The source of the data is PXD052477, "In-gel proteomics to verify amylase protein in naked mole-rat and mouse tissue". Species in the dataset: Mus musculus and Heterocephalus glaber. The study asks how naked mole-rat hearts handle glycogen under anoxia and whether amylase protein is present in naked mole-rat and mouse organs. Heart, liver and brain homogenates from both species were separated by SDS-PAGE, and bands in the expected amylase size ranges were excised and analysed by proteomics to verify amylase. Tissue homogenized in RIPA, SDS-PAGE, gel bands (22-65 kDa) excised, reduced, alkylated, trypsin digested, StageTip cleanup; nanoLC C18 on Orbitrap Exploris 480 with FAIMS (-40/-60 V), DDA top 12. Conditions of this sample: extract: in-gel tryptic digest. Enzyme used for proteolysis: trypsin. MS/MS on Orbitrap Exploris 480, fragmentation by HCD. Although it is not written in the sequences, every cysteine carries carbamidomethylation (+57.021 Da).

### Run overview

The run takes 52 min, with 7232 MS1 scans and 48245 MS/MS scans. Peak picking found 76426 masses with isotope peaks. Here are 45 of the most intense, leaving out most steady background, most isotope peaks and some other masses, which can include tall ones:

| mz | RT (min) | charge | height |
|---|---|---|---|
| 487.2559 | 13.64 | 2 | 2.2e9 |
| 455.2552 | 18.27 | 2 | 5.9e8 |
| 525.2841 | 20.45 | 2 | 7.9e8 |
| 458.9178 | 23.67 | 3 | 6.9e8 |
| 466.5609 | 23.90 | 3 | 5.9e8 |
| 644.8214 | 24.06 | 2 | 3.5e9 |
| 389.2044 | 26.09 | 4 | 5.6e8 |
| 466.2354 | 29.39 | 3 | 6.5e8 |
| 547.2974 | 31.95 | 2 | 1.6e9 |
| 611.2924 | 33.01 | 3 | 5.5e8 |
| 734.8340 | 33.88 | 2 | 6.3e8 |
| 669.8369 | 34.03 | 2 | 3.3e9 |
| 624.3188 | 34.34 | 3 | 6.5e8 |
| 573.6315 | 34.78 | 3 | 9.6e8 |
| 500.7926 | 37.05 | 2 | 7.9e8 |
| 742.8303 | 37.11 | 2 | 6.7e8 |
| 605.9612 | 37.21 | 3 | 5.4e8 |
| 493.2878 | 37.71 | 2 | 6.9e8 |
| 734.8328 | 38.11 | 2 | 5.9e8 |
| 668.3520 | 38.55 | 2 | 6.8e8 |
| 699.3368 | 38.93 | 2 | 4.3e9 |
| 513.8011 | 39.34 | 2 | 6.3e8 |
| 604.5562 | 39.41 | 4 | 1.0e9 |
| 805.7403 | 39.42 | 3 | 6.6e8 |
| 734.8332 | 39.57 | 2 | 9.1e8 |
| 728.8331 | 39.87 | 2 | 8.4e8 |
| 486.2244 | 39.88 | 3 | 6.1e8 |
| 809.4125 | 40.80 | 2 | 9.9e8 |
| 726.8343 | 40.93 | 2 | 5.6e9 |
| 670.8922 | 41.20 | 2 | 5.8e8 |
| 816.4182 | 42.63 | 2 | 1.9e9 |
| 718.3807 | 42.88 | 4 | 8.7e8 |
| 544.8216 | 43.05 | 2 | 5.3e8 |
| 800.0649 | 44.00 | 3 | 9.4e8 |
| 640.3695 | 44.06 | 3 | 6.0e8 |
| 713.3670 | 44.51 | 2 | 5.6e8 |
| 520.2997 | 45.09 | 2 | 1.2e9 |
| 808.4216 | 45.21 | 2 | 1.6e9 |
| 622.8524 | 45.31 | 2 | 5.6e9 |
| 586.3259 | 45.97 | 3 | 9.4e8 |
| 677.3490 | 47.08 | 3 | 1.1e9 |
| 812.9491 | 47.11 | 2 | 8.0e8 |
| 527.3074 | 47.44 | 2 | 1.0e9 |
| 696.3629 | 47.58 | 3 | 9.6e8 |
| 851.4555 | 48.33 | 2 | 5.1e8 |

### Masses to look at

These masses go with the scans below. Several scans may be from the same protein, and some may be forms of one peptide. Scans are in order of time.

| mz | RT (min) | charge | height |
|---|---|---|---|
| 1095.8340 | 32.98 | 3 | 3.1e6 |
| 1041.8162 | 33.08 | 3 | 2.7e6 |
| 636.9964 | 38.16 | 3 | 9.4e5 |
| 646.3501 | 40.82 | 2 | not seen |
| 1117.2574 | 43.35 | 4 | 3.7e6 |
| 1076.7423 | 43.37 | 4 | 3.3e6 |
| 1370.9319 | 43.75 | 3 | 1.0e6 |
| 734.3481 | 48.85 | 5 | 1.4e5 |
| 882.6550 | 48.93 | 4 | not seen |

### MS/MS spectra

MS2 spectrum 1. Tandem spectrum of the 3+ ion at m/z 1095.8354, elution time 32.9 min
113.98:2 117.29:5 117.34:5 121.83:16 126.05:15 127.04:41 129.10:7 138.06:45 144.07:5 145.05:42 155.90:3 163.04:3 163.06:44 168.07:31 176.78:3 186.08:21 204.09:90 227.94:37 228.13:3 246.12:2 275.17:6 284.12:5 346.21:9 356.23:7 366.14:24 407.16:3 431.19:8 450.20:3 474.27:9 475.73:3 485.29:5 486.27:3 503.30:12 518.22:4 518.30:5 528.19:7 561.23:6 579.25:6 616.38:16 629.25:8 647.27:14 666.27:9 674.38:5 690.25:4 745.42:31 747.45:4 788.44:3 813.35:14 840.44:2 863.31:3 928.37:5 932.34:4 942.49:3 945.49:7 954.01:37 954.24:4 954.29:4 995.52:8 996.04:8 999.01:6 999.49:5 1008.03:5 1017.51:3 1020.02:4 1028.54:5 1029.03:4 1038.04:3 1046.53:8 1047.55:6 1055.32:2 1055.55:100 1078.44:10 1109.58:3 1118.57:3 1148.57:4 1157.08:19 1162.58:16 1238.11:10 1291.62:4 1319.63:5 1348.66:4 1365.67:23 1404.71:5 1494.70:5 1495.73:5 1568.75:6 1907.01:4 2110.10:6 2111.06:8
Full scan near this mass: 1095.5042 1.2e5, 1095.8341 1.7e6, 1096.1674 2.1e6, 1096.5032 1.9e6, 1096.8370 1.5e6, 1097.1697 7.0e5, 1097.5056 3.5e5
Annotated peaks: 275.17 = y2, 346.21 = y3, 474.27 = y4, 674.38 = y6, 1162.58 = y10, 1291.62 = y11, 1404.71 = y12, 840.44 = y14^2, 228.13 = b2, 356.23 = b3, 503.30 = b4, 616.38 = b5, 745.42 = b6, 129.10 = y1-H2O, 485.29 = b4-H2O, 486.27 = b4-NH3, 138.06 = oxonium HexNAc fragment, 144.07 = oxonium HexNAc fragment, 168.07 = oxonium HexNAc-2H2O, 186.08 = oxonium HexNAc-H2O, 204.09 = oxonium HexNAc, 366.14 = oxonium HexHexNAc, 528.19 = oxonium Hex2HexNAc, 954.01 = Y0^2, 1055.55 = Y1^2, 1157.08 = Y2^2, 1238.11 = Y3^2, 1907.01 = Y0
Possible sequences:
  LNKFLEPYN[Glycan:HexNAc2Hex6]NSIQAQK (confidence 90%)
Protein: Sodium/potassium-transporting ATPase subunit beta (ATP1B2, A0A0P6JI38, Heterocephalus glaber)

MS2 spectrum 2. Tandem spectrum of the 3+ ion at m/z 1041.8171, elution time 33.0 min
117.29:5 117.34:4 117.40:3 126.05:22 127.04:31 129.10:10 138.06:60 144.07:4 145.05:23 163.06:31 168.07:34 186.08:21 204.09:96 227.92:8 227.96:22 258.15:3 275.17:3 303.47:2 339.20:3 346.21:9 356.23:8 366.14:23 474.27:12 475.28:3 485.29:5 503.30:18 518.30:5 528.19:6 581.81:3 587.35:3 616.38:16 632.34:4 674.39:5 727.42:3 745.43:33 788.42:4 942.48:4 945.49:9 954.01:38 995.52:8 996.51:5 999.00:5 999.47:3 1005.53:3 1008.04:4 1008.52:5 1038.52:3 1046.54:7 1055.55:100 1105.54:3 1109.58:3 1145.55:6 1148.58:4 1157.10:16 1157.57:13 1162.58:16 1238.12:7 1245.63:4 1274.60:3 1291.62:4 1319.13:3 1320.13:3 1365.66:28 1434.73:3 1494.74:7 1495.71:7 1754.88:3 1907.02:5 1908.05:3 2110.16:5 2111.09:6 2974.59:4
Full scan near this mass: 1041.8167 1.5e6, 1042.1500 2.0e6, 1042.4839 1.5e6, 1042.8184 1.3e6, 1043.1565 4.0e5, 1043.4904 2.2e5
Annotated peaks: 275.17 = y2, 346.21 = y3, 474.27 = y4, 587.35 = y5, 674.39 = y6, 788.42 = y7, 1162.58 = y10, 581.81 = y10^2, 1291.62 = y11, 356.23 = b3, 503.30 = b4, 616.38 = b5, 745.43 = b6, 1005.53 = b8, 129.10 = y1-H2O, 258.15 = y2-NH3, 1145.55 = y10-NH3, 1274.60 = y11-NH3, 339.20 = b3-NH3, 485.29 = b4-H2O, 727.42 = b6-H2O, 138.06 = oxonium HexNAc fragment, 144.07 = oxonium HexNAc fragment, 168.07 = oxonium HexNAc-2H2O, 186.08 = oxonium HexNAc-H2O, 204.09 = oxonium HexNAc, 366.14 = oxonium HexHexNAc, 528.19 = oxonium Hex2HexNAc, 954.01 = Y0^2, 1055.55 = Y1^2, 1157.10 = Y2^2, 1238.12 = Y3^2, 1319.13 = Y4^2, 1907.02 = Y0, 518.30 = KFLE internal
Possible sequences:
  LNKFLEPYN[Glycan:HexNAc2Hex5]NSIQAQK (confidence 90%)
Protein: Sodium/potassium-transporting ATPase subunit beta (ATP1B2, A0A0P6JI38, Heterocephalus glaber)

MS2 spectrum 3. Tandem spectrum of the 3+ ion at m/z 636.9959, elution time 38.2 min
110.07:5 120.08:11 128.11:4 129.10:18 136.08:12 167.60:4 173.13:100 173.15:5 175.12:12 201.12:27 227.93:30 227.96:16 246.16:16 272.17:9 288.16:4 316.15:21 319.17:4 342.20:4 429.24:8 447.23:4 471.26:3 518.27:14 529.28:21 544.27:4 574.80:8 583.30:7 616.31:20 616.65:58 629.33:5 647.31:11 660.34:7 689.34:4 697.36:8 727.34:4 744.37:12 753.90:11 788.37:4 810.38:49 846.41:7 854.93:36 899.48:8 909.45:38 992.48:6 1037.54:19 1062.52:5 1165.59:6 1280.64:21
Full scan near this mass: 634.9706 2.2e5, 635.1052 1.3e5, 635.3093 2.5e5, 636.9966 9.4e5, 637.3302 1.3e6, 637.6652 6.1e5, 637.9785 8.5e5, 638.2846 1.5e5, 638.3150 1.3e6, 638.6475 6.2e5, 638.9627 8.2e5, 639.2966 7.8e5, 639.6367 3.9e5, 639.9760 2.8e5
Annotated peaks: 175.12 = y1, 319.17 = y3, 447.23 = y4, 518.27 = y5, 647.31 = y6, 810.38 = y7, 909.45 = y8, 1037.54 = y9, 1165.59 = y10, 583.30 = y10^2, 1280.64 = y11, 697.36 = y12^2, 753.90 = y13^2, 854.93 = y15^2, 201.12 = b2, 288.16 = b3, 744.37 = b7, 574.80 = y10-NH3^2, 846.41 = y15-NH3^2, 173.13 = a2, 316.15 = SDL internal, 342.20 = DLI internal, 429.24 = SDLI internal, 471.26 = DQKV internal, 136.08 = imm. Y
Possible sequences:
  TVSDLIDQKVYEAQGSR (confidence 99%)
Protein: Eukaryotic translation initiation factor 3 subunit L (EIF3L, G5AYR8, Heterocephalus glaber)

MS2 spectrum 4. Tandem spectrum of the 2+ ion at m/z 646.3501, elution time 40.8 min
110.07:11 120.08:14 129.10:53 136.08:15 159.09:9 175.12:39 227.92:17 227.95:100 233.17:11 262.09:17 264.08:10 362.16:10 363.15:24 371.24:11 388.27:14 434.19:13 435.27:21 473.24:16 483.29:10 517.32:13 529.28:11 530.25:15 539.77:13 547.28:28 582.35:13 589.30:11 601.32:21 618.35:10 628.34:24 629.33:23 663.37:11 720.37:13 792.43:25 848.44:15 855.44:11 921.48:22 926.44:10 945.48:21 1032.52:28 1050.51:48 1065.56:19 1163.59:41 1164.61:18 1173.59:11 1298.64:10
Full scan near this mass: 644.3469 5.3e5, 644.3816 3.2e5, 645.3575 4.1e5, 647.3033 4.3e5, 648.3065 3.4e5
Annotated peaks: 175.12 = y1, 435.27 = y3, 663.37 = y5, 792.43 = y6, 921.48 = y7, 1050.51 = y8, 1163.59 = y9, 120.08 = imm. F
Possible sequences:
  KLEEEIDFLR (confidence 99%)
Protein: Eukaryotic translation initiation factor 3 subunit L (EIF3L, G5AYR8, Heterocephalus glaber)

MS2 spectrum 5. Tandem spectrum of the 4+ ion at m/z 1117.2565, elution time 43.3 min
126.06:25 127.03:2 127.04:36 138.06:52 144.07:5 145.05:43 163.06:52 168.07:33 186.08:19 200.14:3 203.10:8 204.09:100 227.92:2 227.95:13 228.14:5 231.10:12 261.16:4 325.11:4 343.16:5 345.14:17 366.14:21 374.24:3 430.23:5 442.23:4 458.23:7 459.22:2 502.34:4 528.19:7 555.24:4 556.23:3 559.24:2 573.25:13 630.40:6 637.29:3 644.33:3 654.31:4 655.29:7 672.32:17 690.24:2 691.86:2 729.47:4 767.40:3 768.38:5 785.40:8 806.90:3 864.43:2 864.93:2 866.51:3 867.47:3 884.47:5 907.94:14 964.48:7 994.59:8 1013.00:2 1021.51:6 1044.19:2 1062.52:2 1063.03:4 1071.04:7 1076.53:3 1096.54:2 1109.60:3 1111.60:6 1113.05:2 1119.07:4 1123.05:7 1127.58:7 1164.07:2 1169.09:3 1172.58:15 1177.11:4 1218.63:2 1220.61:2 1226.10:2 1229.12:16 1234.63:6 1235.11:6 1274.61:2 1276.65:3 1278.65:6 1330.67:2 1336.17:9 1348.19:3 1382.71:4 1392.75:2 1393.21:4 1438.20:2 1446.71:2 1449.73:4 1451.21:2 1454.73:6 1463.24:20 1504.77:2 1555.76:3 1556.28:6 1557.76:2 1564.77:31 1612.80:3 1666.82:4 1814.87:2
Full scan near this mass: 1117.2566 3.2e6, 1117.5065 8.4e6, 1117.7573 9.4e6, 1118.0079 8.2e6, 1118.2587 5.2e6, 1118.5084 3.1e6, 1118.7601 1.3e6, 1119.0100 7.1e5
Annotated peaks: 261.16 = y2, 374.24 = y3, 502.34 = y4, 630.40 = y5, 729.47 = y6, 866.51 = y7, 994.59 = y8, 1109.60 = y9, 1382.71 = y11, 691.86 = y11^2, 1612.80 = y13, 806.90 = y13^2, 864.43 = y14^2, 1814.87 = y15, 907.94 = y15^2, 964.48 = y16^2, 1021.51 = y17^2, 1071.04 = y18^2, 1127.58 = y19^2, 1177.11 = y20^2, 1234.63 = y21^2, 1348.19 = y23^2, 231.10 = b2, 345.14 = b3, 458.23 = b4, 573.25 = b5, 672.32 = b6, 785.40 = b7, 884.47 = b8, 1111.60 = b10, 1278.65 = y10-NH3, 1013.00 = y17-NH3^2, 1062.52 = y18-NH3^2, 1119.07 = y19-NH3^2, 1226.10 = y21-NH3^2, 555.24 = b5-H2O, 556.23 = b5-NH3, 654.31 = b6-H2O, 655.29 = b6-NH3, 767.40 = b7-H2O, 768.38 = b7-NH3, 203.10 = a2, 430.23 = a4, 644.33 = a6, 138.06 = oxonium HexNAc fragment, 144.07 = oxonium HexNAc fragment, 168.07 = oxonium HexNAc-2H2O, 186.08 = oxonium HexNAc-H2O, 204.09 = oxonium HexNAc, 366.14 = oxonium HexHexNAc, 528.19 = oxonium Hex2HexNAc, 1463.24 = Y0^2, 1564.77 = Y1^2, 200.14 = NL-CO internal, 228.14 = NL internal, 343.16 = NLD internal, 442.23 = NLDV internal, 864.93 = y14^2+i
Possible sequences:
  TENLDVIVN[Glycan:HexNAc2Hex7]ISDTESWDQHVQKLNK (confidence 90%)
Protein: Sodium/potassium-transporting ATPase subunit beta (ATP1B2, A0A0P6JI38, Heterocephalus glaber)

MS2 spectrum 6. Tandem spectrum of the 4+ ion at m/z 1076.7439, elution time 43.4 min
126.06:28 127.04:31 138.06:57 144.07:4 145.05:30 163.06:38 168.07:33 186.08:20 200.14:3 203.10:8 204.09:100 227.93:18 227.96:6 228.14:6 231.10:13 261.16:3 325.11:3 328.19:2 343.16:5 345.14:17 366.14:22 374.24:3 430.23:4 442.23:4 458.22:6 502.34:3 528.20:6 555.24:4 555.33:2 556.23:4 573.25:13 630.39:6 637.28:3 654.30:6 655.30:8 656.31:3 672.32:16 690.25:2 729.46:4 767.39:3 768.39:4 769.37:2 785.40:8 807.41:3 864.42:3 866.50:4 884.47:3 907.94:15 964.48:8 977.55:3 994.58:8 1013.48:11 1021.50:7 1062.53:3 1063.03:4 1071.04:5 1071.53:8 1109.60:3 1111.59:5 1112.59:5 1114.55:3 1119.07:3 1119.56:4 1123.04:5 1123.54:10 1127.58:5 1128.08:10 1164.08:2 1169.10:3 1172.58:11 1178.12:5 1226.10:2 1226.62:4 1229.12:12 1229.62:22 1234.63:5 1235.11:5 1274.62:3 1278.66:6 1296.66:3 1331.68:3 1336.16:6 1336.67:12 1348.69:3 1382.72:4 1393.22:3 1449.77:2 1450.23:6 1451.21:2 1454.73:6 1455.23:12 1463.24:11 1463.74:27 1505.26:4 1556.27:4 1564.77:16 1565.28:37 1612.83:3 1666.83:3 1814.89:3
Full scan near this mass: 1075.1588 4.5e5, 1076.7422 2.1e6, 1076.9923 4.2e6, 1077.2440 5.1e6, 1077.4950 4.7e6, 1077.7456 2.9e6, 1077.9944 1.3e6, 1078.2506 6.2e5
Annotated peaks: 261.16 = y2, 374.24 = y3, 502.34 = y4, 630.39 = y5, 729.46 = y6, 994.58 = y8, 1109.60 = y9, 1382.72 = y11, 864.42 = y14^2, 907.94 = y15^2, 964.48 = y16^2, 1021.50 = y17^2, 1071.04 = y18^2, 1127.58 = y19^2, 1234.63 = y21^2, 231.10 = b2, 345.14 = b3, 458.22 = b4, 573.25 = b5, 672.32 = b6, 785.40 = b7, 884.47 = b8, 1111.59 = b10, 977.55 = y8-NH3, 1278.66 = y10-NH3, 1062.53 = y18-NH3^2, 1119.07 = y19-NH3^2, 1226.10 = y21-NH3^2, 555.24 = b5-H2O, 556.23 = b5-NH3, 655.30 = b6-NH3, 767.39 = b7-H2O, 203.10 = a2, 430.23 = a4, 138.06 = oxonium HexNAc fragment, 144.07 = oxonium HexNAc fragment, 168.07 = oxonium HexNAc-2H2O, 186.08 = oxonium HexNAc-H2O, 204.09 = oxonium HexNAc, 366.14 = oxonium HexHexNAc, 528.20 = oxonium Hex2HexNAc, 1463.24 = Y0^2, 1564.77 = Y1^2, 200.14 = NL-CO internal, 228.14 = NL internal, 328.19 = LDV internal, 343.16 = NLD internal, 442.23 = NLDV internal, 1063.03 = y18-NH3^2+i, 1071.53 = y18^2+i, 1119.56 = y19-NH3^2+i, 1128.08 = y19^2+i, 1463.74 = Y0^2+i, 1565.28 = Y1^2+i
Possible sequences:
  TENLDVIVN[Glycan:HexNAc2Hex6]ISDTESWDQHVQKLNK (confidence 90%)
Protein: Sodium/potassium-transporting ATPase subunit beta (ATP1B2, A0A0P6JI38, Heterocephalus glaber)

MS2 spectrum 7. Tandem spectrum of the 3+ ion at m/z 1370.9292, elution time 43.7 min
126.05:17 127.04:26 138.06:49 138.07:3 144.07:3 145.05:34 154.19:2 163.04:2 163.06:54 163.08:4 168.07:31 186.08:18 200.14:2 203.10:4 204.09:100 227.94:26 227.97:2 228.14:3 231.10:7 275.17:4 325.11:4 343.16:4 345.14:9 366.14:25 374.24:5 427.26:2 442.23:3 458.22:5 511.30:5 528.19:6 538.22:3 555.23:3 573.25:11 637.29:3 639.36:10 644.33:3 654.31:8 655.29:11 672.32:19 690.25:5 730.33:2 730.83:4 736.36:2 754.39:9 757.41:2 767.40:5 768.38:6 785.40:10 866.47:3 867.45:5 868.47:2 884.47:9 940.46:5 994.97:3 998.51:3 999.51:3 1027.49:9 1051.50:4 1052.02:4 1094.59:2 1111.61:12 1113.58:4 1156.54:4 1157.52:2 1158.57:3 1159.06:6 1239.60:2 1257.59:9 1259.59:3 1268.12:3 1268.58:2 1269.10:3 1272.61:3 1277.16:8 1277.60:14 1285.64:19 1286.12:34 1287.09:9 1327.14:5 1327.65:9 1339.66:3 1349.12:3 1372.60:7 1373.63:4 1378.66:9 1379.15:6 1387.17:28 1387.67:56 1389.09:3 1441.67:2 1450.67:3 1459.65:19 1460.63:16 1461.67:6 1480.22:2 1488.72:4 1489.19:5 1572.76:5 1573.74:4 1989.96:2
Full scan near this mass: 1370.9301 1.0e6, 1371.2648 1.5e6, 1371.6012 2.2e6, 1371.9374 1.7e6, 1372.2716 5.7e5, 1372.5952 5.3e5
Annotated peaks: 275.17 = y2, 374.24 = y3, 511.30 = y4, 639.36 = y5, 754.39 = y6, 940.46 = y7, 1027.49 = y8, 1156.54 = y9, 1257.59 = y10, 1372.60 = y11, 1459.65 = y12, 730.33 = y12^2, 999.51 = y17^2, 231.10 = b2, 345.14 = b3, 458.22 = b4, 573.25 = b5, 672.32 = b6, 785.40 = b7, 884.47 = b8, 998.51 = b9, 1111.61 = b10, 1239.60 = y10-H2O, 555.23 = b5-H2O, 654.31 = b6-H2O, 655.29 = b6-NH3, 767.40 = b7-H2O, 768.38 = b7-NH3, 866.47 = b8-H2O, 867.45 = b8-NH3, 1094.59 = b10-NH3, 203.10 = a2, 644.33 = a6, 757.41 = a7, 138.06 = oxonium HexNAc fragment, 144.07 = oxonium HexNAc fragment, 168.07 = oxonium HexNAc-2H2O, 186.08 = oxonium HexNAc-H2O, 204.09 = oxonium HexNAc, 366.14 = oxonium HexHexNAc, 528.19 = oxonium Hex2HexNAc, 1285.64 = Y0^2, 1387.17 = Y1^2, 1488.72 = Y2^2, 200.14 = NL-CO internal, 228.14 = NL internal, 343.16 = NLD internal, 427.26 = DVIV internal, 442.23 = NLDV internal, 730.83 = y12^2+i, 1387.67 = Y1^2+i
Possible sequences:
  TENLDVIVN[Glycan:HexNAc2Hex7]ISDTESWDQHVQK (confidence 90%)
Protein: Sodium/potassium-transporting ATPase subunit beta (ATP1B2, A0A0P6JI38, Heterocephalus glaber)

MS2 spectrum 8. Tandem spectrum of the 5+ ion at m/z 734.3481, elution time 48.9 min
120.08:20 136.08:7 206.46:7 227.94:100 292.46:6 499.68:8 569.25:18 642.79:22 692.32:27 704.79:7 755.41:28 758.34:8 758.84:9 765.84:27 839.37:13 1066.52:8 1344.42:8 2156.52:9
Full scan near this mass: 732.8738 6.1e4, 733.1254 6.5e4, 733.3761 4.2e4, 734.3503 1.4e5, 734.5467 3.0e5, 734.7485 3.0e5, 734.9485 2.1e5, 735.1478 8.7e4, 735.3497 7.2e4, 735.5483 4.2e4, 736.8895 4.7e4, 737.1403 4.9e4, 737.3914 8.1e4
Annotated peaks: 755.41 = y6, 569.25 = b10^2, 642.79 = b11^2, 692.32 = b12^2, 765.84 = b13^2, 839.37 = b14^2, 120.08 = imm. F, 136.08 = imm. Y
Possible sequences:
  RDEDAENLGHFVM[Oxidation]FPANGNIDLMYFPYYGKK (confidence 60%)
Protein: Sodium/potassium-transporting ATPase subunit beta (ATP1B2, A0A0P6JI38, Heterocephalus glaber), if the peptide is right

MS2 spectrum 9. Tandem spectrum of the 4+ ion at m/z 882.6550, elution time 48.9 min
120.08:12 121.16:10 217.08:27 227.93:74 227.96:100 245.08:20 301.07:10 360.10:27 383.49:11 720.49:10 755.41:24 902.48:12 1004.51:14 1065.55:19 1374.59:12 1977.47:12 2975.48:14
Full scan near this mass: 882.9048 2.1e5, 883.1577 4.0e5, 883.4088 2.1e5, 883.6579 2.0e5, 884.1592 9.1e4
Annotated peaks: 755.41 = y6, 902.48 = y7, 1065.55 = y8, 245.08 = b2, 360.10 = b3, 1374.59 = b12, 217.08 = a2, 120.08 = imm. F
Possible sequences:
  DEDAENLGHFVM[Oxidation]FPANGNIDLM[Oxidation]YFPYYGKK (confidence 60%)
Protein: Sodium/potassium-transporting ATPase subunit beta (ATP1B2, A0A0P6JI38, Heterocephalus glaber), if the peptide is right

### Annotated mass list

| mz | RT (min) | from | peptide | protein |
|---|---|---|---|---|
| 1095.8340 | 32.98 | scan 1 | LNKFLEPYN[Glycan:HexNAc2Hex6]NSIQAQK | ATP1B2 |
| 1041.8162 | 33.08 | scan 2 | LNKFLEPYN[Glycan:HexNAc2Hex5]NSIQAQK | ATP1B2 |
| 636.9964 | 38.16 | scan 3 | TVSDLIDQKVYEAQGSR | EIF3L |
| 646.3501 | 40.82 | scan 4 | KLEEEIDFLR | EIF3L |
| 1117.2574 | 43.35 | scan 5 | TENLDVIVN[Glycan:HexNAc2Hex7]ISDTESWDQHVQKLNK | ATP1B2 |
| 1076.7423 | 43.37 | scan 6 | TENLDVIVN[Glycan:HexNAc2Hex6]ISDTESWDQHVQKLNK | ATP1B2 |
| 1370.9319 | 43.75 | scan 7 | TENLDVIVN[Glycan:HexNAc2Hex7]ISDTESWDQHVQK | ATP1B2 |
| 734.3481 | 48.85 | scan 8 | RDEDAENLGHFVM[Oxidation]FPANGNIDLMYFPYYGKK (uncertain) | ATP1B2, if the peptide is right |
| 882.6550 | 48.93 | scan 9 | DEDAENLGHFVM[Oxidation]FPANGNIDLM[Oxidation]YFPYYGKK (uncertain) | ATP1B2, if the peptide is right |

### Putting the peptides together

- Scans 1, 2, 5, 6 and 7: 3 peptides of Sodium/potassium-transporting ATPase subunit beta (ATP1B2, A0A0P6JI38, Heterocephalus glaber). These scans cover residues 88-125 of its 290 residues. Scans 8 and 9 may belong here too.
- Scans 3 and 4: 2 peptides of Eukaryotic translation initiation factor 3 subunit L (EIF3L, G5AYR8, Heterocephalus glaber). These scans cover residues 62-78 and 207-216 of its 564 residues.